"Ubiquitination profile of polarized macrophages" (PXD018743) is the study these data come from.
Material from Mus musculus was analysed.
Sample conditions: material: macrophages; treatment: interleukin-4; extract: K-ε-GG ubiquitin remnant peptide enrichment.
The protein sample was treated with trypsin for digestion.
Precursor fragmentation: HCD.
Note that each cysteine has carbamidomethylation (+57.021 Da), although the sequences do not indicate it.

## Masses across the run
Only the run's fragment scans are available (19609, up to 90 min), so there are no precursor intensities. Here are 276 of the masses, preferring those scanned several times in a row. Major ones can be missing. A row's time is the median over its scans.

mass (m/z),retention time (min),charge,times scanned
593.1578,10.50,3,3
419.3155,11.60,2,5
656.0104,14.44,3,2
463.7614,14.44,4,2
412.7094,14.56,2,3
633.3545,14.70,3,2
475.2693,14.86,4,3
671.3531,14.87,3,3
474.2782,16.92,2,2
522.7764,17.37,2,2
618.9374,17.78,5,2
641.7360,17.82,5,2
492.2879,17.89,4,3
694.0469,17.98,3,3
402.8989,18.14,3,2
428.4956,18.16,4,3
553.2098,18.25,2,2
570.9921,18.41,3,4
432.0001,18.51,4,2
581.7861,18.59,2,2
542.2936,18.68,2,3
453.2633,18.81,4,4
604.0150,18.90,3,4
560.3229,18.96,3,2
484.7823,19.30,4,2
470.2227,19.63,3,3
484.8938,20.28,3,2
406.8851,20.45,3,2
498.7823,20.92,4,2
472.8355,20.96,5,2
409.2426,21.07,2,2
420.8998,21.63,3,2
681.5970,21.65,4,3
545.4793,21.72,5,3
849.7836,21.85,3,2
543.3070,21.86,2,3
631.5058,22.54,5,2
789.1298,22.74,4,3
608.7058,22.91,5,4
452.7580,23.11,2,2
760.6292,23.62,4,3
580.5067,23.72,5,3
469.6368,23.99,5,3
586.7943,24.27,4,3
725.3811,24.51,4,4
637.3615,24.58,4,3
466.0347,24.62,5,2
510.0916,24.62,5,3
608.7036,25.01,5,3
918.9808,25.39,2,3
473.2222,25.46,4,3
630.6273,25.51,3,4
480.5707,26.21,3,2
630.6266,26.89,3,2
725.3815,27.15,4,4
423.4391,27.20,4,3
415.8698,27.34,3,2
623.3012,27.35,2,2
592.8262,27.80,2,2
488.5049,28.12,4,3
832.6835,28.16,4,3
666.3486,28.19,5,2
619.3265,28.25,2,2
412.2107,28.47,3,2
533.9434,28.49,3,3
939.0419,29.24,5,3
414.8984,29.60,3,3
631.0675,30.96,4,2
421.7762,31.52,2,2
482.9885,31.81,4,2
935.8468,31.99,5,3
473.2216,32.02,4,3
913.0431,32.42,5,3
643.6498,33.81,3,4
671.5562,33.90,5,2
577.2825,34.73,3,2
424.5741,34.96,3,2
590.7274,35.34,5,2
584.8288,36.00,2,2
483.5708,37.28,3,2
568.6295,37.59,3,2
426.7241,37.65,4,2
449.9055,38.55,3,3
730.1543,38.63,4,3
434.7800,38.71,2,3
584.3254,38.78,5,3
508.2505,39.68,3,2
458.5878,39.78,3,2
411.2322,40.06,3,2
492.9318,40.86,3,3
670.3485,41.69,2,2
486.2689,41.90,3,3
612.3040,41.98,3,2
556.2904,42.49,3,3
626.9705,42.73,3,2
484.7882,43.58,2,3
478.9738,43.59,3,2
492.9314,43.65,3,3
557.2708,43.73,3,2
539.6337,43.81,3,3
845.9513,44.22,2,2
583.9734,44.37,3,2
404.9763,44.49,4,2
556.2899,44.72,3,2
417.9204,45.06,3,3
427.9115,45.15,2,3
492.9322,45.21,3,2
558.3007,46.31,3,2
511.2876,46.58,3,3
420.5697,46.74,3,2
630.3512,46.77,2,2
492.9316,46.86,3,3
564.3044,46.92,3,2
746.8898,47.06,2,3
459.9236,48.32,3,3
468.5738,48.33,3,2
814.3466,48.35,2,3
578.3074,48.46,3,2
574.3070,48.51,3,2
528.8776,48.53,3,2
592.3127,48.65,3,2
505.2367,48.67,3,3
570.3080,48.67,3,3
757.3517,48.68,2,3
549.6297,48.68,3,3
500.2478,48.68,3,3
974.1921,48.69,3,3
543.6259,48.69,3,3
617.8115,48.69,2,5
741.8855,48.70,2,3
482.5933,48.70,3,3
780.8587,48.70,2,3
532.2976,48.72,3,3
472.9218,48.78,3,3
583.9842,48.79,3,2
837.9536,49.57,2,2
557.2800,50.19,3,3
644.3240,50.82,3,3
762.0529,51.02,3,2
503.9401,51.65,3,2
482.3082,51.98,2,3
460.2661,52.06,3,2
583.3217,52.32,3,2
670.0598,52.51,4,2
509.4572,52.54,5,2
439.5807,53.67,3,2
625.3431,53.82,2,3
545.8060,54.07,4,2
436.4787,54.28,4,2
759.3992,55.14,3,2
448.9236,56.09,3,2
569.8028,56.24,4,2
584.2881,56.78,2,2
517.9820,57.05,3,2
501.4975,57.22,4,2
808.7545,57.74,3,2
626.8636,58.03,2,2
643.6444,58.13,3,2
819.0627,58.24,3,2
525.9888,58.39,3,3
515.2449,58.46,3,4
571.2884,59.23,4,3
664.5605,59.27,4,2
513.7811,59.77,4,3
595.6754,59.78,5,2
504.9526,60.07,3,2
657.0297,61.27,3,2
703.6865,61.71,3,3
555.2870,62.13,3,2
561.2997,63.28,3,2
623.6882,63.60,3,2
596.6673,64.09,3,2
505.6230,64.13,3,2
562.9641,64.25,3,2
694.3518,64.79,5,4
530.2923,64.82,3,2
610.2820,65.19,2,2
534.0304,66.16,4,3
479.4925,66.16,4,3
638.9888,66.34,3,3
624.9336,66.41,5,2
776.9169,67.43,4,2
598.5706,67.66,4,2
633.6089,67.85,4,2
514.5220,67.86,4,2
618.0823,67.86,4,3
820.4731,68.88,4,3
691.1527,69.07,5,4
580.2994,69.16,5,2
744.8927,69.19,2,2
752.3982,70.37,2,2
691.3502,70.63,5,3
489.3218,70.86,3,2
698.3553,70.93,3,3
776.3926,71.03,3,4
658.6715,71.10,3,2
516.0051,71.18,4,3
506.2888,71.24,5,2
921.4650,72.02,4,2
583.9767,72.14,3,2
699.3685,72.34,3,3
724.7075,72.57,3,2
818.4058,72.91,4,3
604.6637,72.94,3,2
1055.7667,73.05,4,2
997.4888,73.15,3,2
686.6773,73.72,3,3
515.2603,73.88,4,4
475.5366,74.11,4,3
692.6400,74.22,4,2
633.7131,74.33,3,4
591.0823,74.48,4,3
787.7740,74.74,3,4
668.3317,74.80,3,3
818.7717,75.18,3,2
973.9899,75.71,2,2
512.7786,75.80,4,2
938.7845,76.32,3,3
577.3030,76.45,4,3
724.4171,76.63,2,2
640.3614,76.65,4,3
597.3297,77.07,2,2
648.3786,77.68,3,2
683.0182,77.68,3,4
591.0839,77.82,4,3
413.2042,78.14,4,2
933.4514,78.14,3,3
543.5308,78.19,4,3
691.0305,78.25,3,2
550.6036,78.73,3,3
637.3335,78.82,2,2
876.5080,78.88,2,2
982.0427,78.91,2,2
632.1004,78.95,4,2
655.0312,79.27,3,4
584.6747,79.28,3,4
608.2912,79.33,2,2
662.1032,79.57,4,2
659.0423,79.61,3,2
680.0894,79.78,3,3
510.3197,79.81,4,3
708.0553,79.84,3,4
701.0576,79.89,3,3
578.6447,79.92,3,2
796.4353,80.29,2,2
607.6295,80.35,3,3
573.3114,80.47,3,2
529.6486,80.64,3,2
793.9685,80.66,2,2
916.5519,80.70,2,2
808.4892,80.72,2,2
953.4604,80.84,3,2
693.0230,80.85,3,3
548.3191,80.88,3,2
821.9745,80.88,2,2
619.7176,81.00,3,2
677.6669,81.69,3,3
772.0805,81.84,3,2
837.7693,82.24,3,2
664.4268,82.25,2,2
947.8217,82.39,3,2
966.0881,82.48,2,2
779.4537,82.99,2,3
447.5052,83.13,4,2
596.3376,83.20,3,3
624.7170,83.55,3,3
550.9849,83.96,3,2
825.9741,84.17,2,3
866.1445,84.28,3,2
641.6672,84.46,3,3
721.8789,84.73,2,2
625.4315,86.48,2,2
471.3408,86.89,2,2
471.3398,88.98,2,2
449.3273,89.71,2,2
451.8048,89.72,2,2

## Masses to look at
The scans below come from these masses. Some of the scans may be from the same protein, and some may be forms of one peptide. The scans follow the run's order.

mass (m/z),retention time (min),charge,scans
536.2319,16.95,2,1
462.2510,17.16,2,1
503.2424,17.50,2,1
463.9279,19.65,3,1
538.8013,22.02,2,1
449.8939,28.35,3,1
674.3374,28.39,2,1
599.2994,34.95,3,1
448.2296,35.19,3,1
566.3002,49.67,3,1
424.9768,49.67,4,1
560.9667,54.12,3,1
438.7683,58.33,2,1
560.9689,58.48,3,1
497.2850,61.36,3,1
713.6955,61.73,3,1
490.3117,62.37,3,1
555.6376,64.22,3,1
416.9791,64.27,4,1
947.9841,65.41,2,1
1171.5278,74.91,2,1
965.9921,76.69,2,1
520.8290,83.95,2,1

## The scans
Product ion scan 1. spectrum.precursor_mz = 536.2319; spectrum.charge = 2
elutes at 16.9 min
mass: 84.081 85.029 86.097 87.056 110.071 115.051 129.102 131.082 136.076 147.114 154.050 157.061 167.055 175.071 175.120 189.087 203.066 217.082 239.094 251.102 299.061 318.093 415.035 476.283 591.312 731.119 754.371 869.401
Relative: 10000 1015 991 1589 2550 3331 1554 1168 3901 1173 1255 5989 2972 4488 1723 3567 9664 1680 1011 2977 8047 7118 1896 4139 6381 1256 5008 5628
Peak assignments:
m/z 84.081: imm K-NH3
m/z 129.102: y1-H2O
m/z 136.076: imm Y
m/z 147.114: y1
m/z 175.071: a2
m/z 203.066: b2
m/z 318.093: b3
m/z 476.283: y3
m/z 591.312: y4
m/z 754.371: y5
m/z 869.401: y6
Call: SDDYDSK[GG]K, probability 0.98
Protein: Cell cycle and apoptosis regulator protein 2 (Ccar2, Q8VDP4)

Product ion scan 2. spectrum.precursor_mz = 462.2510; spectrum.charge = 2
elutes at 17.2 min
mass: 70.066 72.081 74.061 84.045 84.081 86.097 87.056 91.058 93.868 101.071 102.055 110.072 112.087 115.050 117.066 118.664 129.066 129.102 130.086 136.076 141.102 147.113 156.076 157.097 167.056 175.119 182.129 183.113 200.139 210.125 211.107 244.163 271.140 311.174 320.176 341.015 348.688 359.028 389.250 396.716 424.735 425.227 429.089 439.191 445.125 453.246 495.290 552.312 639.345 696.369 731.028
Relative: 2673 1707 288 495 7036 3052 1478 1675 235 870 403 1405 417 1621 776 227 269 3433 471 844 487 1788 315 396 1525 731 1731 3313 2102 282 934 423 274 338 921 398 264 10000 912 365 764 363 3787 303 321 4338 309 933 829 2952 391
Peak assignments:
m/z 72.081: imm V
m/z 84.045: imm Q-NH3
m/z 84.081: imm K-NH3
m/z 101.071: a1
m/z 129.102: y1-H2O
m/z 130.086: y1-NH3
m/z 136.076: imm Y
m/z 147.113: y1
m/z 200.139: a2
m/z 210.125: b2-H2O
m/z 211.107: b2-NH3
m/z 311.174: y4-H2O^2
m/z 320.176: y4^2
m/z 348.688: y5^2
m/z 389.250: y2
m/z 453.246: precursor-H2O^2
m/z 552.312: y3
m/z 639.345: y4
m/z 696.369: y5
Call: QVGSYK[GG]K, probability 0.99
Protein: Interleukin enhancer-binding factor 2 (Ilf2, Q9CXY6)

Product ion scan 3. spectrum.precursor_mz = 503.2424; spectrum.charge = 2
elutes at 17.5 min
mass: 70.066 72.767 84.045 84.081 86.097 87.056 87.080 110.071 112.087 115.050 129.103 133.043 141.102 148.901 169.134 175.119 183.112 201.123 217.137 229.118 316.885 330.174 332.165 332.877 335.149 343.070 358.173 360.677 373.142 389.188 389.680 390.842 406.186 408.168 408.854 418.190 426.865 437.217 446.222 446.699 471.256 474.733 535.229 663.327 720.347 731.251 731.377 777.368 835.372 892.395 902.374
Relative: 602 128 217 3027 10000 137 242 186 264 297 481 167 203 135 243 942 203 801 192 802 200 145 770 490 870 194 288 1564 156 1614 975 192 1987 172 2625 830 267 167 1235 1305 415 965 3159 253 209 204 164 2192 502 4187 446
Peak assignments:
m/z 84.045: imm E-H2O
m/z 86.097: imm L/I
m/z 112.087: imm R-NH3
m/z 133.043: imm C(cam)
m/z 175.119: y1
m/z 201.123: a2
m/z 229.118: b2
m/z 330.174: int(DK[GG]-CO)
m/z 335.149: y2
m/z 358.173: int(DK[GG])
m/z 389.188: y5^2
m/z 406.186: y3
m/z 446.699: y6^2
m/z 471.256: b3
m/z 535.229: y4
m/z 777.368: y5
m/z 892.395: y6
Call: IDK[GG]EACR, probability 0.99
Protein: Coactosin-like protein (Cotl1, Q9CQI6)

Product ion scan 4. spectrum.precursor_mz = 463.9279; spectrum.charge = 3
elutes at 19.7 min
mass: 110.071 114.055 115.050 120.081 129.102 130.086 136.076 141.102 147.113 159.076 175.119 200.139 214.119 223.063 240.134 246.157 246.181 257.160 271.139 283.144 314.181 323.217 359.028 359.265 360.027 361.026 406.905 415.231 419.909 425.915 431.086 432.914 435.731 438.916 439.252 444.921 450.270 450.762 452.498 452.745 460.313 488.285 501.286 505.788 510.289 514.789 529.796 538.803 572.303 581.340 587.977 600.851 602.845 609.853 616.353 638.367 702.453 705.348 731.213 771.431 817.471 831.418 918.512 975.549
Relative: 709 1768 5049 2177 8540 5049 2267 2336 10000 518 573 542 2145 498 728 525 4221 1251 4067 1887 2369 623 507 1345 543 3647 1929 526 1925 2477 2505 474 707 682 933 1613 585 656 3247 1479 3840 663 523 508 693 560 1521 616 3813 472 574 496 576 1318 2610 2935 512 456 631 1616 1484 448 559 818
Peak assignments:
m/z 129.102: y1-H2O
m/z 130.086: y1-NH3
m/z 147.113: y1
m/z 246.181: y2
m/z 314.181: b2
m/z 359.265: y3
m/z 415.231: b3
m/z 450.762: y7-H2O^2
m/z 460.313: y4
m/z 488.285: y8^2
m/z 529.796: y9-H2O^2
m/z 538.803: y9^2
m/z 572.303: int(DK[GG]TL)
m/z 702.453: y5
m/z 817.471: y6
m/z 918.512: y7
m/z 975.549: y8
Call: AK[GG]TGTDK[GG]TLVK, probability 0.90
Protein: Coactosin-like protein (Cotl1, Q9CQI6)

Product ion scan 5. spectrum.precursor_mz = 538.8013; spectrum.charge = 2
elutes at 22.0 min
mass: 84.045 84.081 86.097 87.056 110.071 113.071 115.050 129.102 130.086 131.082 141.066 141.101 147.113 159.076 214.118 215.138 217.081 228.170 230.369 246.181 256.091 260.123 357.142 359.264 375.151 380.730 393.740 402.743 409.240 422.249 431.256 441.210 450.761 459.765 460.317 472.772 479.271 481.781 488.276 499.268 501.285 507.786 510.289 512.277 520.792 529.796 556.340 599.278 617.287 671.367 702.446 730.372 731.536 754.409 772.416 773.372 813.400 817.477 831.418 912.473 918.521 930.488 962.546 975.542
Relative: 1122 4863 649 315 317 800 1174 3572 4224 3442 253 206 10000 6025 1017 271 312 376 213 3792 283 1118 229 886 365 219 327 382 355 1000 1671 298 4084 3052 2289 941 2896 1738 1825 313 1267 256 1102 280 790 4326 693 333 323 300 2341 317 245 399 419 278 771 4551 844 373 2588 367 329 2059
Against scan 4, this peptide measures about 313.17 Da lighter. Shared peaks include that scan's y2, y3, y4, y5, y6, y7, y8 and y8^2.
Peak assignments:
m/z 84.081: imm K-NH3
m/z 86.097: imm L/I
m/z 129.102: y1-H2O
m/z 130.086: y1-NH3
m/z 131.082: a2
m/z 141.066: b2-H2O
m/z 147.113: y1
m/z 159.076: b2
m/z 215.138: int(TL)
m/z 217.081: int(TD)
m/z 228.170: y2-H2O
m/z 246.181: y2
m/z 260.123: b3
m/z 357.142: b4-H2O
m/z 359.264: y3
m/z 375.151: b4
m/z 409.240: y6^2
m/z 450.761: y7-H2O^2
m/z 459.765: y7^2
m/z 460.317: y4
m/z 479.271: y8-H2O^2
m/z 488.276: y8^2
m/z 529.796: precursor-H2O^2
m/z 556.340: int(K[GG]TLV)
m/z 599.278: b5-H2O
m/z 617.287: b5
m/z 702.446: y5
m/z 813.400: b7-H2O
m/z 817.477: y6
m/z 831.418: b7
m/z 912.473: b8-H2O
m/z 918.521: y7
m/z 930.488: b8
m/z 975.542: y8
Call: TGTDK[GG]TLVK, probability 0.99
Protein: Coactosin-like protein (Cotl1, Q9CQI6)

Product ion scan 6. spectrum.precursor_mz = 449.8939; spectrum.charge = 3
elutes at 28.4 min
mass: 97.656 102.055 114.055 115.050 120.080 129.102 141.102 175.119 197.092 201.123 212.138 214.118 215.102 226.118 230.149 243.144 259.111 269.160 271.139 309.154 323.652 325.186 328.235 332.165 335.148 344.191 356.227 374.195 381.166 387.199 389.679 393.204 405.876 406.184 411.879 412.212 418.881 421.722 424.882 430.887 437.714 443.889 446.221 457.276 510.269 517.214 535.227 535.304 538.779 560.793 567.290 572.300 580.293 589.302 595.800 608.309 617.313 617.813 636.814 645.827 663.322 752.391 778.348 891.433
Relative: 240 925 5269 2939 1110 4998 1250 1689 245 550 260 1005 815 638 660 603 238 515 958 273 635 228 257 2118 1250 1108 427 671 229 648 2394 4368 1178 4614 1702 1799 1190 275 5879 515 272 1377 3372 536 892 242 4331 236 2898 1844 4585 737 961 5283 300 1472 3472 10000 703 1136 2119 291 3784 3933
Relative to scan 3, the neutral mass is about 342.19 Da heavier. Shared peaks include scan 3's y1, y2, y3 and y4.
Peak assignments:
m/z 102.055: imm E
m/z 114.055: b1
m/z 175.119: y1
m/z 197.092: b2-H2O
m/z 215.102: b2
m/z 259.111: y4-H2O^2
m/z 323.652: y5-NH3^2
m/z 328.235: int(K[GG]I-CO)
m/z 332.165: y5^2
m/z 335.148: y2
m/z 344.191: int(TK[GG])
m/z 356.227: int(K[GG]I)
m/z 381.166: y6-NH3^2
m/z 389.679: y6^2
m/z 406.184: y3
m/z 412.212: y9^3
m/z 443.889: precursor-H2O^3
m/z 446.221: y7^2
m/z 457.276: int(TK[GG]I)
m/z 517.214: y4-H2O
m/z 535.227: y4
m/z 567.290: y8^2
m/z 572.300: int(TK[GG]ID)
m/z 617.813: y9^2
m/z 663.322: y5
m/z 778.348: y6
m/z 891.433: y7
Call: [Acetyl]-ATK[GG]IDKEACR, probability 0.99
Protein: Coactosin-like protein (Cotl1, Q9CQI6)

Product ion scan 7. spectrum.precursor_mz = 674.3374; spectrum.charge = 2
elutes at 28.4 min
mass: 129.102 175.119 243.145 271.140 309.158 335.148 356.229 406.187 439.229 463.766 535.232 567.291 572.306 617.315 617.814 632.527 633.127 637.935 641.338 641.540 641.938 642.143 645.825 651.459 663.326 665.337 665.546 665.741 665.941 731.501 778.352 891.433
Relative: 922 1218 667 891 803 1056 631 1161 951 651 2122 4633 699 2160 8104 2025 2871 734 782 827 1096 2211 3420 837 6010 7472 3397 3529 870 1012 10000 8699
The same neutral mass as scan 6, in a different charge state and at about the same time. The peaks in common include that scan's y2, y3, y4, y5, y6, y7, y8^2 and y9^2.
Peak assignments:
m/z 175.119: y1
m/z 335.148: y2
m/z 356.229: int(K[GG]I)
m/z 406.187: y3
m/z 439.229: b3-H2O
m/z 535.232: y4
m/z 567.291: y8^2
m/z 572.306: int(TK[GG]ID)
m/z 617.814: y9^2
m/z 663.326: y5
m/z 665.337: precursor-H2O^2
m/z 778.352: y6
m/z 891.433: y7
Call: [Acetyl]-ATK[GG]IDKEACR, probability 0.99
Protein: Coactosin-like protein (Cotl1, Q9CQI6)

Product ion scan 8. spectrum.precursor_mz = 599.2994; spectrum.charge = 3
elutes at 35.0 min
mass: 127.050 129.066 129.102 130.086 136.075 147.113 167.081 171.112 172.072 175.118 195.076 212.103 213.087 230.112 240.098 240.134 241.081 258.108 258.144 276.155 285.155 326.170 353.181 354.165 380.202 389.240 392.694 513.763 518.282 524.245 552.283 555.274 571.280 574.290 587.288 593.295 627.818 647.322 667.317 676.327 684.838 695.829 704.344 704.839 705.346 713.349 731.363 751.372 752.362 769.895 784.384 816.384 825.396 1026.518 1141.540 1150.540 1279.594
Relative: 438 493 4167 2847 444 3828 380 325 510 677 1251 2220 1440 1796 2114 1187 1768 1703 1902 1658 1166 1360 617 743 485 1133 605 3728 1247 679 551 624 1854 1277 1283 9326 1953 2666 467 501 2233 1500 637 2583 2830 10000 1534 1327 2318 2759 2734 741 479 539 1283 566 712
Peak assignments:
m/z 129.102: y1-H2O
m/z 130.086: y1-NH3
m/z 147.113: y1
m/z 171.112: int(IG)
m/z 172.072: int(GN)
m/z 230.112: a2
m/z 240.098: b2-H2O
m/z 241.081: b2-NH3
m/z 258.108: b2
m/z 258.144: y2-H2O
m/z 276.155: y2
m/z 285.155: int(IGN)
m/z 353.181: b3-H2O
m/z 354.165: b3-NH3
m/z 380.202: int(K[GG]H)
m/z 389.240: y3
m/z 392.694: y6^2
m/z 513.763: y7^2
m/z 518.282: y4
m/z 524.245: b5-H2O
m/z 571.280: y8^2
m/z 593.295: precursor-H2O^3
m/z 627.818: y9^2
m/z 647.322: y5
m/z 676.327: y10-NH3^2
m/z 684.838: y10^2
m/z 704.344: y11-H2O^2
m/z 704.839: y11-NH3^2
m/z 705.346: y11-NH3^2 isotope
m/z 713.349: y11^2
m/z 752.362: b7-H2O
m/z 769.895: y12^2
m/z 784.384: y6
m/z 816.384: b13-H2O^2
m/z 825.396: b13^2
m/z 1026.518: y7
m/z 1141.540: y8
Call: QEIGNLDK[GG]HEELEK, probability 0.99
Protein: Serine palmitoyltransferase 2 (Sptlc2, P97363)

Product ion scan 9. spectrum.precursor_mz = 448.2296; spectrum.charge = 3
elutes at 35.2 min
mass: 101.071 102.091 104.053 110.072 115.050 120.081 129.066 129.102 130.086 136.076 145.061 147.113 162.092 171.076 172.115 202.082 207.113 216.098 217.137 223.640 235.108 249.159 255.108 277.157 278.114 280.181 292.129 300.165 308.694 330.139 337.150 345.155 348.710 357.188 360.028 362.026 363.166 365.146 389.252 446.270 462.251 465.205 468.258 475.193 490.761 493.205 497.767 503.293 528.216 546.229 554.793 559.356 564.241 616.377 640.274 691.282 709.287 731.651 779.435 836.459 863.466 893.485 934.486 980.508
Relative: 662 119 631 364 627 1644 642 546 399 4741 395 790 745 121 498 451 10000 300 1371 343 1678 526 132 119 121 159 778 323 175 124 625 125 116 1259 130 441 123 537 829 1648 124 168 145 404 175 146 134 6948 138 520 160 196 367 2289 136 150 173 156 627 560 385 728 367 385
Peak assignments:
m/z 101.071: int(GA-CO)
m/z 115.050: int(GG)
m/z 120.081: imm F
m/z 129.066: int(GA)
m/z 129.102: y1-H2O
m/z 130.086: y1-NH3
m/z 136.076: imm Y
m/z 145.061: int(SG)
m/z 147.113: y1
m/z 202.082: int(SGG)
m/z 207.113: a2
m/z 216.098: int(GAS)
m/z 223.640: y3^2
m/z 235.108: b2
m/z 249.159: int(YI-CO)
m/z 277.157: int(YI)
m/z 278.114: int(GGY)
m/z 292.129: b3
m/z 300.165: int(GK[GG])
m/z 308.694: y5^2
m/z 345.155: b4-H2O
m/z 357.188: int(GGK[GG])
m/z 363.166: b4
m/z 365.146: int(SGGY)
m/z 389.252: y2
m/z 446.270: y3
m/z 490.761: y9^2
m/z 503.293: y4
m/z 546.229: b7-H2O
m/z 554.793: y11^2
m/z 564.241: b7
m/z 616.377: y5
m/z 709.287: b8-H2O
m/z 779.435: y6
m/z 836.459: y7
m/z 893.485: y8
m/z 980.508: y9
Call: SFGASGGYIGGK[GG]K, probability 0.99
Protein: Serine palmitoyltransferase 2 (Sptlc2, P97363)

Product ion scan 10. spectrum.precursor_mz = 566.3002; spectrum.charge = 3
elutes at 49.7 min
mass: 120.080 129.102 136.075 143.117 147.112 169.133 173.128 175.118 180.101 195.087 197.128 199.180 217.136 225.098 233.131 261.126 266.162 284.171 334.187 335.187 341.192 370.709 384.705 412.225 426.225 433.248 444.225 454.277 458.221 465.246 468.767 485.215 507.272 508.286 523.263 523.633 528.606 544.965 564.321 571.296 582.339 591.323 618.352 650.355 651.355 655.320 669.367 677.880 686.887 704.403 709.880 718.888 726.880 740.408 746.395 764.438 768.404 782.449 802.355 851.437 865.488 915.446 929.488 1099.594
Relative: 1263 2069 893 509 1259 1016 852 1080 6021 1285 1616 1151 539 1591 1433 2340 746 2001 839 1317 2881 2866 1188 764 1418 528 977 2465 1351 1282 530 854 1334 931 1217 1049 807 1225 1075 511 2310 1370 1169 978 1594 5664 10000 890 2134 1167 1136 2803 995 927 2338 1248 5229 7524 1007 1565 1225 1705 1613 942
Peak assignments:
m/z 129.102: y1-H2O
m/z 147.112: y1
m/z 195.087: int(GH)
m/z 197.128: b2-CH4SO
m/z 225.098: int(HS)
m/z 233.131: a2
m/z 261.126: b2
m/z 266.162: y2-H2O
m/z 284.171: y2
m/z 334.187: b3-CH4SO
m/z 335.187: y6^2
m/z 341.192: y3
m/z 384.705: b7^2
m/z 433.248: y8-CH4SO^2
m/z 454.277: y4
m/z 458.221: b8^2
m/z 465.246: y8^2
m/z 485.215: b4
m/z 528.606: y14^3
m/z 544.965: precursor-CH4SO^3
m/z 582.339: y5
m/z 591.323: b6-CH4SO
m/z 650.355: y12^2
m/z 651.355: y6-H2O
m/z 655.320: b6
m/z 669.367: y6
m/z 686.887: y13-CH4SO^2
m/z 704.403: b7-CH4SO
m/z 709.880: y13-H2O^2
m/z 718.888: y13^2
m/z 740.408: a7
m/z 764.438: y7-H2O
m/z 768.404: b7
m/z 782.449: y7
m/z 851.437: b8-CH4SO
m/z 865.488: y8-CH4SO
m/z 915.446: b8
m/z 929.488: y8
m/z 1099.594: y10
Call: IM[Oxidation]HSLGLM[Oxidation]LSQLGHK, probability 0.99
Protein: Tetratricopeptide repeat protein 7A (Ttc7a, Q8BGB2)

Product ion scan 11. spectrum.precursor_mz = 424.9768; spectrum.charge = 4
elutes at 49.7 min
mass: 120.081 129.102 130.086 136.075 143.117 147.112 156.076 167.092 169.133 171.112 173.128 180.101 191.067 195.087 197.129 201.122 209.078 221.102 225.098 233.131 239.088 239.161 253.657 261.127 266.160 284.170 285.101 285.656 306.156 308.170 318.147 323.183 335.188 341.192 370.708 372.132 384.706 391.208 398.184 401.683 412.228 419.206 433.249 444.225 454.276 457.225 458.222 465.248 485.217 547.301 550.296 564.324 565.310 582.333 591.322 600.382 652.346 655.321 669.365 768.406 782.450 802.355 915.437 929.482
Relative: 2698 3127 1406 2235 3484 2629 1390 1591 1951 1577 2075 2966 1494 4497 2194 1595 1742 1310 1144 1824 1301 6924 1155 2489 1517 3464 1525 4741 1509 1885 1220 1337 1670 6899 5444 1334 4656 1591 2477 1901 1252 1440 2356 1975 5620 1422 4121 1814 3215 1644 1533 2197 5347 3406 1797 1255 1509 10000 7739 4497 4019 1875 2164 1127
Same neutral mass as scan 10, at another charge and at about the same time. The peaks in common include scan 10's y3, y4, y5, y6, y6^2, y7, y8 and y8^2.
Peak assignments:
m/z 129.102: y1-H2O
m/z 130.086: y1-NH3
m/z 143.117: int(LG-CO)
m/z 147.112: y1
m/z 167.092: int(GH-CO)
m/z 171.112: int(LG)
m/z 173.128: int(SL-CO)
m/z 195.087: int(GH)
m/z 197.129: b2-CH4SO
m/z 201.122: int(SL)
m/z 225.098: int(HS)
m/z 233.131: a2
m/z 261.127: b2
m/z 266.160: y2-H2O
m/z 284.170: y2
m/z 285.101: int(M[Oxidation]H)
m/z 308.170: int(LGH)
m/z 318.147: int(GLM[Oxidation])
m/z 323.183: y3-H2O
m/z 335.188: y6^2
m/z 341.192: y3
m/z 372.132: int(M[Oxidation]HS)
m/z 384.706: b7^2
m/z 398.184: b3
m/z 433.249: y8-CH4SO^2
m/z 454.276: y4
m/z 457.225: a4
m/z 458.222: b8^2
m/z 465.248: y8^2
m/z 485.217: b4
m/z 550.296: y10^2
m/z 565.310: y5-NH3
m/z 582.333: y5
m/z 591.322: b6-CH4SO
m/z 652.346: y6-NH3
m/z 655.321: b6
m/z 669.365: y6
m/z 768.406: b7
m/z 782.450: y7
m/z 915.437: b8
m/z 929.482: y8
Call: IM[Oxidation]HSLGLM[Oxidation]LSQLGHK, probability 0.99
Protein: Tetratricopeptide repeat protein 7A (Ttc7a, Q8BGB2)

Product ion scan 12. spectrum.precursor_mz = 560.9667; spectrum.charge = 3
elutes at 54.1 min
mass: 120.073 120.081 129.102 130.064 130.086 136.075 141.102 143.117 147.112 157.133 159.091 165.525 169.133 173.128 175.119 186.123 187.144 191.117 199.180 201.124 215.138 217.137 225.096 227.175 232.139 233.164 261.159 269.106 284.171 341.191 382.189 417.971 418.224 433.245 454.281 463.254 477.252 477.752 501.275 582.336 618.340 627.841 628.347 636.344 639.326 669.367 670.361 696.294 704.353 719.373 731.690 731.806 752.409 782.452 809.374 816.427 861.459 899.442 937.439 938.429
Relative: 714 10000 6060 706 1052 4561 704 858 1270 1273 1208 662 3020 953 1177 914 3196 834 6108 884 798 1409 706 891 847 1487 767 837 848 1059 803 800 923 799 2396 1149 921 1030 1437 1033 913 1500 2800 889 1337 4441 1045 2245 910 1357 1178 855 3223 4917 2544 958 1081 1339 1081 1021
Compared with scan 11, the neutral mass is about 16.00 Da lighter. Recurring here: scan 11's y1, y2, y3, y4, y5, y6 and y7. Shifted by that mass: that scan's b3 to 382.189, b6 to 639.326, b7 to 752.409, b8 to 899.442.
Peak assignments:
m/z 129.102: y1-H2O
m/z 130.086: y1-NH3
m/z 147.112: y1
m/z 217.137: a2
m/z 284.171: y2
m/z 341.191: y3
m/z 382.189: b3
m/z 454.281: y4
m/z 582.336: y5
m/z 639.326: b6
m/z 669.367: y6
m/z 752.409: b7
m/z 782.452: y7
m/z 899.442: b8
Call: IMHSLGLM[Oxidation]LSQLGHK, probability 0.99
Protein: Tetratricopeptide repeat protein 7A (Ttc7a, Q8BGB2)

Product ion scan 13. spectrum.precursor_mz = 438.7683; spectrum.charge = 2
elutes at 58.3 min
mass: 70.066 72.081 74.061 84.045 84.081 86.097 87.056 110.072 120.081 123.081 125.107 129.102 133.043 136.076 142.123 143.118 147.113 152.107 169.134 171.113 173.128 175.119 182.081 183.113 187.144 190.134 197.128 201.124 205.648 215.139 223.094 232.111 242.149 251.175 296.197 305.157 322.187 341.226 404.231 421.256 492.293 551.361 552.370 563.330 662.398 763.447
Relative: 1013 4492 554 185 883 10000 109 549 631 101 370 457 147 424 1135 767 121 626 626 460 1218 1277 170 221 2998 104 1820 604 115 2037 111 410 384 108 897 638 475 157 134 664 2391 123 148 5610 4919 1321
Peak assignments:
m/z 72.081: imm V
m/z 74.061: a1
m/z 86.097: imm L/I
m/z 120.081: imm F
m/z 143.118: int(VA-CO)
m/z 171.113: int(VA)
m/z 175.119: y1
m/z 187.144: a2
m/z 197.128: b2-H2O
m/z 215.139: b2
m/z 296.197: b3-H2O
m/z 492.293: y4
m/z 563.330: y5
m/z 662.398: y6
Call: TIVAFGLR, probability 0.70
Protein: Vomeronasal type-1 receptor (Vmn1r214, Q8R279), if the peptide is right

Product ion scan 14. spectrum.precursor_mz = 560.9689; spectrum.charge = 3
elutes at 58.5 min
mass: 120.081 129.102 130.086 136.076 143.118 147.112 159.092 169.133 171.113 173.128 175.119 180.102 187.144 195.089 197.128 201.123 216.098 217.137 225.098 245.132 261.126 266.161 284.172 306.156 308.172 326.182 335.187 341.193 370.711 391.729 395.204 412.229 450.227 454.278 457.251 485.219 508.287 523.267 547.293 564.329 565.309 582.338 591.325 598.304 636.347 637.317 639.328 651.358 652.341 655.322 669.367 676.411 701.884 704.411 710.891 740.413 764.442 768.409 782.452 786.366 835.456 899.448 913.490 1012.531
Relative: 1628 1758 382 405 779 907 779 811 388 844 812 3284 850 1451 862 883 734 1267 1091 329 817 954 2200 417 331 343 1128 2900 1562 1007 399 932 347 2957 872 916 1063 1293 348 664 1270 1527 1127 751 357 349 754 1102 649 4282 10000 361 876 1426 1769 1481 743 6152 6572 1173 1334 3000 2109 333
The same precursor as scan 12, but 4 min later. A modification may sit on another residue here, which would move the fragments between the two sites. The peaks in common include scan 12's b8, y1, y2, y3, y4, y5, y6 and y7.
Peak assignments:
m/z 129.102: y1-H2O
m/z 130.086: y1-NH3
m/z 143.118: int(LG-CO)
m/z 147.112: y1
m/z 171.113: int(LG)
m/z 173.128: int(SL-CO)
m/z 195.089: int(GH)
m/z 197.128: b2-CH4SO
m/z 201.123: int(SL)
m/z 216.098: int(SQ)
m/z 217.137: int(LM-CO)
m/z 225.098: int(HS)
m/z 245.132: int(LM)
m/z 261.126: b2
m/z 266.161: y2-H2O
m/z 284.172: y2
m/z 308.172: int(LGH)
m/z 326.182: y6-H2O^2
m/z 335.187: y6^2
m/z 341.193: y3
m/z 391.729: y7^2
m/z 395.204: int(HSLG)
m/z 450.227: b8^2
m/z 454.278: y4
m/z 457.251: y8^2
m/z 485.219: b4
m/z 565.309: y5-NH3
m/z 582.338: y5
m/z 591.325: b6-CH4SO
m/z 598.304: b5
m/z 637.317: b6-H2O
m/z 651.358: y6-H2O
m/z 652.341: y6-NH3
m/z 655.322: b6
m/z 669.367: y6
m/z 701.884: y13-H2O^2
m/z 704.411: b7-CH4SO
m/z 710.891: y13^2
m/z 740.413: a7
m/z 764.442: y7-H2O
m/z 768.409: b7
m/z 782.452: y7
m/z 899.448: b8
m/z 913.490: y8
m/z 1012.531: b9
Call: IM[Oxidation]HSLGLMLSQLGHK, probability 0.99
Protein: Tetratricopeptide repeat protein 7A (Ttc7a, Q8BGB2)

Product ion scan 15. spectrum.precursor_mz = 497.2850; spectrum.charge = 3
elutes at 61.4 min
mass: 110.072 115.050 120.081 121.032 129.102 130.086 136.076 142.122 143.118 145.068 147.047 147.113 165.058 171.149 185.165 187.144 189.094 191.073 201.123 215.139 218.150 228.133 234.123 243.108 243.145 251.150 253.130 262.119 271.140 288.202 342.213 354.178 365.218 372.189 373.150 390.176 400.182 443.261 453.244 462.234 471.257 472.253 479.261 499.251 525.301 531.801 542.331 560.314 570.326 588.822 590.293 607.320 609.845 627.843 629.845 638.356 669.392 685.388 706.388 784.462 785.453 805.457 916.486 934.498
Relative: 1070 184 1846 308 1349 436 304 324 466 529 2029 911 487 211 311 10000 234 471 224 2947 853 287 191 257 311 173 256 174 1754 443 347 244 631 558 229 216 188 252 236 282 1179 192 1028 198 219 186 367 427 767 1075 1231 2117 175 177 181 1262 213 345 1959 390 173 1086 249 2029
Peak assignments:
m/z 120.081: imm F
m/z 129.102: y1-H2O
m/z 130.086: y1-NH3
m/z 147.113: y1
m/z 187.144: a2
m/z 201.123: y2-NH3
m/z 215.139: b2
m/z 218.150: y2
m/z 228.133: int(VQ)
m/z 234.123: int(NF-CO)
m/z 243.108: int(QN)
m/z 262.119: int(NF)
m/z 342.213: int(VK[GG])
m/z 354.178: int(K[GG]E-H2O)
m/z 365.218: y3
m/z 372.189: int(K[GG]E)
m/z 390.176: int(QNF)
m/z 453.244: int(VK[GG]E-H2O)
m/z 462.234: y4-NH3
m/z 471.257: int(VK[GG]E)
m/z 479.261: y4
m/z 570.326: int(VK[GG]EV)
m/z 588.822: y9^2
m/z 590.293: y5-NH3
m/z 607.320: y5
m/z 627.843: b10-H2O^2
m/z 629.845: y10-NH3^2
m/z 638.356: y10^2
m/z 685.388: b5
m/z 706.388: y6
m/z 784.462: b6
m/z 805.457: y7
m/z 916.486: y8-H2O
m/z 934.498: y8
Call: TLVK[GG]EVVQNFAK, probability 0.99
Protein: Coactosin-like protein (Cotl1, Q9CQI6)

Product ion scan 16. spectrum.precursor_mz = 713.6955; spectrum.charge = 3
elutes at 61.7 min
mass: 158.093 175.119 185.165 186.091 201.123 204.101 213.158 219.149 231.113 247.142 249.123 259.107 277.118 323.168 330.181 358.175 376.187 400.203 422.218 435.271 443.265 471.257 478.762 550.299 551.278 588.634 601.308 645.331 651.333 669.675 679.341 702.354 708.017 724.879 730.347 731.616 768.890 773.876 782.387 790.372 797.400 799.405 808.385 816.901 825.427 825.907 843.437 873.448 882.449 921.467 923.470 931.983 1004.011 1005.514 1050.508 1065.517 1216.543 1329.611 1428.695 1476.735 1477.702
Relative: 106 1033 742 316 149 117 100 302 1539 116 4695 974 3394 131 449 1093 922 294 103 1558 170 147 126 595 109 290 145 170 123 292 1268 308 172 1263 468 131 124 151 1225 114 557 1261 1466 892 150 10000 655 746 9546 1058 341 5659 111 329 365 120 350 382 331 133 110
Peak assignments:
m/z 158.093: y1-NH3
m/z 175.119: y1
m/z 185.165: int(VI-CO)
m/z 201.123: int(IS)
m/z 213.158: int(VI)
m/z 219.149: int(FV-CO)
m/z 247.142: int(FV)
m/z 249.123: a2
m/z 259.107: b2-H2O
m/z 277.118: b2
m/z 358.175: b3-H2O
m/z 376.187: b3
m/z 435.271: y3
m/z 471.257: b4-H2O
m/z 550.299: y4
m/z 588.634: y13^3
m/z 601.308: int(SDRK[GG])
m/z 679.341: y5
m/z 708.017: precursor-NH3^3
m/z 724.879: y10^2
m/z 773.876: y11-NH3^2
m/z 782.387: y11^2
m/z 790.372: y6-H2O
m/z 808.385: y6
m/z 816.901: y12-H2O^2
m/z 825.907: y12^2
m/z 873.448: y13-H2O^2
m/z 882.449: y13^2
m/z 921.467: y7
m/z 923.470: y14-NH3^2
m/z 931.983: y14^2
m/z 1005.514: y15^2
m/z 1050.508: y8
Call: EFVISDRK[GG]ELEEDFIR, probability 0.99
Protein: Coactosin-like protein (Cotl1, Q9CQI6)

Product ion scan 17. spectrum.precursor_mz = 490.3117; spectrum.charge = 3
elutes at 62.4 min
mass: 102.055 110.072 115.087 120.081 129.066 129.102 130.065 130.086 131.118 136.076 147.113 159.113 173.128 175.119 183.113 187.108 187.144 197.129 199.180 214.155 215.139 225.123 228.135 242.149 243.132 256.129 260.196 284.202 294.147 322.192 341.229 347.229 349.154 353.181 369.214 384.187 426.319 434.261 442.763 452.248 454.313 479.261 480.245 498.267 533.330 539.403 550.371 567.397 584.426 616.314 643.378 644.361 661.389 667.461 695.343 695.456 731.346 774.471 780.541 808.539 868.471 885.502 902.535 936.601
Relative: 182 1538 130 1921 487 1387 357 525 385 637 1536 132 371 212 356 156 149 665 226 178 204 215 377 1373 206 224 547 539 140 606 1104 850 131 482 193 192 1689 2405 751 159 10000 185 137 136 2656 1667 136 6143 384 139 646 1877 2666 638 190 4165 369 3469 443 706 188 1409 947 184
Peak assignments:
m/z 129.102: y1-H2O
m/z 130.086: y1-NH3
m/z 147.113: y1
m/z 159.113: int(VS-CO)
m/z 187.108: int(VS)
m/z 214.155: int(IQ-CO)
m/z 228.135: int(QV)
m/z 242.149: int(IQ)
m/z 260.196: y2
m/z 284.202: b5^2
m/z 322.192: y6-H2O^2
m/z 341.229: b3
m/z 347.229: y3
m/z 426.319: a4
m/z 434.261: y4
m/z 442.763: y8-H2O^2
m/z 454.313: b4
m/z 533.330: y5
m/z 539.403: a5
m/z 550.371: b5-NH3
m/z 567.397: b5
m/z 643.378: y6-H2O
m/z 644.361: y6-NH3
m/z 661.389: y6
m/z 667.461: a6
m/z 695.456: b6
m/z 774.471: y7
m/z 780.541: a7
m/z 808.539: b7
m/z 885.502: y8-NH3
m/z 902.535: y8
m/z 936.601: b8
Call: RLALIQLQVSSIK, probability 0.99
Protein: Omega-amidase NIT2 (Nit2, Q9JHW2)

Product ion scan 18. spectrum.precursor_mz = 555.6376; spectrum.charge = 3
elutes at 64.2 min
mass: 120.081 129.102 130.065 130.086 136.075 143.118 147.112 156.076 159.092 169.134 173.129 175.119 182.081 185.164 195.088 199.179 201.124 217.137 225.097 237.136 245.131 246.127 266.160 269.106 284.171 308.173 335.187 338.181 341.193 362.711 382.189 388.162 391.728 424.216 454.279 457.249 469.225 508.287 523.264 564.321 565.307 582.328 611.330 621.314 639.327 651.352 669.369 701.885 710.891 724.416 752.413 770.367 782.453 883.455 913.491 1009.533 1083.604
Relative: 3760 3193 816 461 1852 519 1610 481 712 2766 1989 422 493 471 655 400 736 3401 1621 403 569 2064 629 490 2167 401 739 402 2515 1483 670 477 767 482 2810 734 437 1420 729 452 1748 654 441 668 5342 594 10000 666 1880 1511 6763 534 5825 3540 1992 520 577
Compared with scan 12, this peptide measures about 15.99 Da lighter. Recurring here: scan 12's b7, y1, y2, y3, y4, y5, y6 and y7. Moved by the same mass: scan 12's b8 to 883.455.
Peak assignments:
m/z 129.102: y1-H2O
m/z 130.086: y1-NH3
m/z 147.112: y1
m/z 173.129: int(SL-CO)
m/z 195.088: int(GH)
m/z 201.124: int(SL)
m/z 217.137: a2
m/z 225.097: int(HS)
m/z 245.131: b2
m/z 266.160: y2-H2O
m/z 269.106: int(MH)
m/z 284.171: y2
m/z 308.173: int(LGH)
m/z 335.187: y6^2
m/z 338.181: int(HSL)
m/z 341.193: y3
m/z 382.189: b3
m/z 391.728: y7^2
m/z 454.279: y4
m/z 457.249: y8^2
m/z 469.225: b4
m/z 565.307: y5-NH3
m/z 582.328: y5
m/z 611.330: a6
m/z 621.314: b6-H2O
m/z 639.327: b6
m/z 651.352: y6-H2O
m/z 669.369: y6
m/z 701.885: y13-H2O^2
m/z 710.891: y13^2
m/z 724.416: a7
m/z 752.413: b7
m/z 782.453: y7
m/z 883.455: b8
m/z 913.491: y8
m/z 1009.533: y9-NH3
m/z 1083.604: y10
Call: IMHSLGLMLSQLGHK, probability 0.99
Protein: Tetratricopeptide repeat protein 7A (Ttc7a, Q8BGB2)

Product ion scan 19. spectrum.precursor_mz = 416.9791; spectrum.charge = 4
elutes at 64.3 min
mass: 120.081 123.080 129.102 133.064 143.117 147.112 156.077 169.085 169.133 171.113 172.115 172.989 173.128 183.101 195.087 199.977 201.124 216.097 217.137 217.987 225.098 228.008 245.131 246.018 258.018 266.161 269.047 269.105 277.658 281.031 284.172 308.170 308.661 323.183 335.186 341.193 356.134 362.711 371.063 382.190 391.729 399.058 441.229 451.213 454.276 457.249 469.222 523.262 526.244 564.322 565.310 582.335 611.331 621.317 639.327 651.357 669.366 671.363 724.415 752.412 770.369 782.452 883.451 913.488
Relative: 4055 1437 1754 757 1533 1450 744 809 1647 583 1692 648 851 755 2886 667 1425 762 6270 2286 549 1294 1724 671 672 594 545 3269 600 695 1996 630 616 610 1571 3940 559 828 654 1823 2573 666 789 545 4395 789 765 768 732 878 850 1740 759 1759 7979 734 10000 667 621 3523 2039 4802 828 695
Same neutral mass as scan 18, at another charge and at about the same time. The peaks in common include that scan's y4, y5, y6, y6^2, y7, y7^2, y8 and y8^2.
Peak assignments:
m/z 129.102: y1-H2O
m/z 143.117: int(LG-CO)
m/z 147.112: y1
m/z 171.113: int(LG)
m/z 173.128: int(SL-CO)
m/z 195.087: int(GH)
m/z 201.124: int(SL)
m/z 216.097: int(SQ)
m/z 217.137: a2
m/z 225.098: int(HS)
m/z 245.131: b2
m/z 266.161: y2-H2O
m/z 269.105: int(MH)
m/z 284.172: y2
m/z 308.170: int(LGH)
m/z 323.183: y3-H2O
m/z 335.186: y6^2
m/z 341.193: y3
m/z 382.190: b3
m/z 391.729: y7^2
m/z 441.229: a4
m/z 451.213: b4-H2O
m/z 454.276: y4
m/z 457.249: y8^2
m/z 469.222: b4
m/z 565.310: y5-NH3
m/z 582.335: y5
m/z 611.331: a6
m/z 621.317: b6-H2O
m/z 639.327: b6
m/z 651.357: y6-H2O
m/z 669.366: y6
m/z 724.415: a7
m/z 752.412: b7
m/z 782.452: y7
m/z 883.451: b8
m/z 913.488: y8
Call: IMHSLGLMLSQLGHK, probability 0.99
Protein: Tetratricopeptide repeat protein 7A (Ttc7a, Q8BGB2)

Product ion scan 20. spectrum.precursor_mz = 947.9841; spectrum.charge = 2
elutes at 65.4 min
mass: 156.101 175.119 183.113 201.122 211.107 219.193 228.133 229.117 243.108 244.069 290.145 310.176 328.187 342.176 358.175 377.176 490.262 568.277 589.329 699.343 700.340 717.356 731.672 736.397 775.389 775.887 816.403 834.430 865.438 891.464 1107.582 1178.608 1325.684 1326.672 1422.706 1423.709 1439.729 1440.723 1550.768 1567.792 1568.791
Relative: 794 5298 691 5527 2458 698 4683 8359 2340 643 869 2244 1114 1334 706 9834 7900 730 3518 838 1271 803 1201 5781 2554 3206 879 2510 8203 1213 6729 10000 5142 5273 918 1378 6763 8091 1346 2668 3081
Peak assignments:
m/z 175.119: y1
m/z 201.122: a2
m/z 211.107: b2-H2O
m/z 228.133: int(VQ)
m/z 229.117: b2
m/z 243.108: int(QN)
m/z 290.145: y2
m/z 310.176: b3-H2O
m/z 328.187: b3
m/z 342.176: int(VQN)
m/z 377.176: y3
m/z 490.262: y4
m/z 589.329: y5
m/z 699.343: b6-H2O
m/z 717.356: b6
m/z 736.397: y6
m/z 775.389: y12-H2O^2
m/z 775.887: y12-NH3^2
m/z 865.438: y7
m/z 1107.582: y8
m/z 1178.608: y9
m/z 1325.684: y10
m/z 1422.706: y11-NH3
m/z 1423.709: y11-NH3 isotope
m/z 1439.729: y11
m/z 1440.723: y11 isotope
m/z 1550.768: y12-NH3
m/z 1567.792: y12
m/z 1568.791: y12 isotope
Call: EVVQNFAK[GG]EFVISDR, probability 0.99
Protein: Coactosin-like protein (Cotl1, Q9CQI6)

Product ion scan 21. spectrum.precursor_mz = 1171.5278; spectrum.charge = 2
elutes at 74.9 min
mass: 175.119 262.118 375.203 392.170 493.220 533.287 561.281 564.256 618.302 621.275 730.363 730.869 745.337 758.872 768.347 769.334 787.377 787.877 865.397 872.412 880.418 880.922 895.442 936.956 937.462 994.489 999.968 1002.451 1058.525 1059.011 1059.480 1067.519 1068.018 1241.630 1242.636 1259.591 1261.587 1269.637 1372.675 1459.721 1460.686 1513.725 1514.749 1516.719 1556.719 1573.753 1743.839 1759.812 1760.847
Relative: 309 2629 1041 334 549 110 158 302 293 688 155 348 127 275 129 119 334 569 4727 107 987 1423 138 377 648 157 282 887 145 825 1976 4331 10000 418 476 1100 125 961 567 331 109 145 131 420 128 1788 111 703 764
Peak assignments: none made
Call: none found

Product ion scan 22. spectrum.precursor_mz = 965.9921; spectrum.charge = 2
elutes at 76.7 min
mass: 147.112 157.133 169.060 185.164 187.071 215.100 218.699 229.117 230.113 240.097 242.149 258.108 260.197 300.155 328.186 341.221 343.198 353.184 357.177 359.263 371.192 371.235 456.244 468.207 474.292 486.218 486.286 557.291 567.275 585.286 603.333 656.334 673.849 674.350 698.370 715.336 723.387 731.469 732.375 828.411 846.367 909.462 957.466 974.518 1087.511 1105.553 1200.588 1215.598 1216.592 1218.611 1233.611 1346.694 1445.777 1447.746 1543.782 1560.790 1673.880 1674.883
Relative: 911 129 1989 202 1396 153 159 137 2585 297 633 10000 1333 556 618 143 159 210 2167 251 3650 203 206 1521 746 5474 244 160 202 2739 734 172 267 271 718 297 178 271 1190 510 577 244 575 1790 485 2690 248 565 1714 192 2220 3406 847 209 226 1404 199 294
Peak assignments:
m/z 147.112: y1
m/z 169.060: b2-H2O
m/z 187.071: b2
m/z 215.100: int(DV)
m/z 229.117: int(LD)
m/z 230.113: a3
m/z 240.097: b3-H2O
m/z 242.149: int(LQ)
m/z 258.108: b3
m/z 260.197: y2
m/z 300.155: int(ALD)
m/z 328.186: int(LDV)
m/z 343.198: a4
m/z 353.184: b4-H2O
m/z 357.177: int(GALD)
m/z 359.263: y3
m/z 371.192: b4
m/z 456.244: int(DVLQ)
m/z 468.207: b5-H2O
m/z 474.292: y4
m/z 486.218: b5
m/z 557.291: a6
m/z 567.275: b6-H2O
m/z 585.286: b6
m/z 603.333: y5
m/z 673.849: y10^2
m/z 674.350: y10^2 isotope
m/z 698.370: b7
m/z 723.387: y11^2
m/z 732.375: y6
m/z 957.466: b9
m/z 974.518: y7
m/z 1105.553: y8
m/z 1215.598: y9-H2O
m/z 1216.592: y9-NH3
m/z 1233.611: y9
m/z 1346.694: y10
m/z 1445.777: y11
m/z 1560.790: y12
m/z 1673.880: y13
m/z 1674.883: y13 isotope
Call: [Acetyl]-SGALDVLQMK[GG]EEDVLK, probability 0.99
Protein: Small ribosomal subunit protein uS2 (Rpsa, P14206)

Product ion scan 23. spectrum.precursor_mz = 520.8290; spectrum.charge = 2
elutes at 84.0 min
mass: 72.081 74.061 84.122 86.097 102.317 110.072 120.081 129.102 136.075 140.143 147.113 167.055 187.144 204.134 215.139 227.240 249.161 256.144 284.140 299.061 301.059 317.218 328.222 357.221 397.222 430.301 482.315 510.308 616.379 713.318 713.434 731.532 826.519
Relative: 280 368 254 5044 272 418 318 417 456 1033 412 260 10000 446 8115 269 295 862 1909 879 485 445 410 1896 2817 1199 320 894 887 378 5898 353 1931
Peak assignments:
m/z 74.061: a1
m/z 86.097: imm L/I
m/z 129.102: y1-H2O
m/z 147.113: y1
m/z 187.144: a2
m/z 204.134: y2
m/z 215.139: b2
m/z 256.144: int(PW-CO)
m/z 284.140: int(PW)
m/z 317.218: y3
m/z 328.222: b3
m/z 357.221: y6^2
m/z 397.222: int(LPW)
m/z 430.301: y4
m/z 510.308: int(LLPW)
m/z 616.379: y5
m/z 713.434: y6
m/z 826.519: y7
Call: TLLPWLLGK, probability 0.99
Protein: non-specific serine/threonine protein kinase (Rps6ka1, F6Q8A4)

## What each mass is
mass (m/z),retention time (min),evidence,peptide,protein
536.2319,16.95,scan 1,SDDYDSK[GG]K,Ccar2
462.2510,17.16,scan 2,QVGSYK[GG]K,Ilf2
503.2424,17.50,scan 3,IDK[GG]EACR,Cotl1
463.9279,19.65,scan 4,AK[GG]TGTDK[GG]TLVK,Cotl1
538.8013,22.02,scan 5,TGTDK[GG]TLVK,Cotl1
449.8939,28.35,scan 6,[Acetyl]-ATK[GG]IDKEACR,Cotl1
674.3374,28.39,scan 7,[Acetyl]-ATK[GG]IDKEACR,Cotl1
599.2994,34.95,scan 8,QEIGNLDK[GG]HEELEK,Sptlc2
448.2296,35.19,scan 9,SFGASGGYIGGK[GG]K,Sptlc2
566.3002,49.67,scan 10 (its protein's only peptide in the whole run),IM[Oxidation]HSLGLM[Oxidation]LSQLGHK,Ttc7a (rests on one peptide)
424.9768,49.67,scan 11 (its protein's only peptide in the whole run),IM[Oxidation]HSLGLM[Oxidation]LSQLGHK,Ttc7a (rests on one peptide)
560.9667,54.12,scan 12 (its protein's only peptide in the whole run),IMHSLGLM[Oxidation]LSQLGHK,Ttc7a (rests on one peptide)
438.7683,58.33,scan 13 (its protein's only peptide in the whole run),TIVAFGLR (uncertain),"Vmn1r214, if the peptide is right (rests on one peptide)"
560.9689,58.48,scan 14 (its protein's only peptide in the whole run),IM[Oxidation]HSLGLMLSQLGHK,Ttc7a (rests on one peptide)
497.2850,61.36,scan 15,TLVK[GG]EVVQNFAK,Cotl1
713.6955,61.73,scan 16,EFVISDRK[GG]ELEEDFIR,Cotl1
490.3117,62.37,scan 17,RLALIQLQVSSIK,Nit2
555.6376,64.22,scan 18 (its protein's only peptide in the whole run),IMHSLGLMLSQLGHK,Ttc7a (rests on one peptide)
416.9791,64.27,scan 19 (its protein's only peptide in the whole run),IMHSLGLMLSQLGHK,Ttc7a (rests on one peptide)
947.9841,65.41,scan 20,EVVQNFAK[GG]EFVISDR,Cotl1
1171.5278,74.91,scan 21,not assigned,-
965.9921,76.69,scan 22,[Acetyl]-SGALDVLQMK[GG]EEDVLK,Rpsa
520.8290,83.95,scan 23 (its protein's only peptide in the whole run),TLLPWLLGK,Rps6ka1 (rests on one peptide)

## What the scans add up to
- Scans 3, 4, 5, 6, 7, 15, 16 and 20: 7 peptides of Coactosin-like protein (Cotl1, Q9CQI6). These scans cover residues 2-11 and 92-126 of its 142 residues.
- Scans 8 and 9: 2 peptides of Serine palmitoyltransferase 2 (Sptlc2, P97363). These scans cover residues 206-219 and 378-390 of its 560 residues.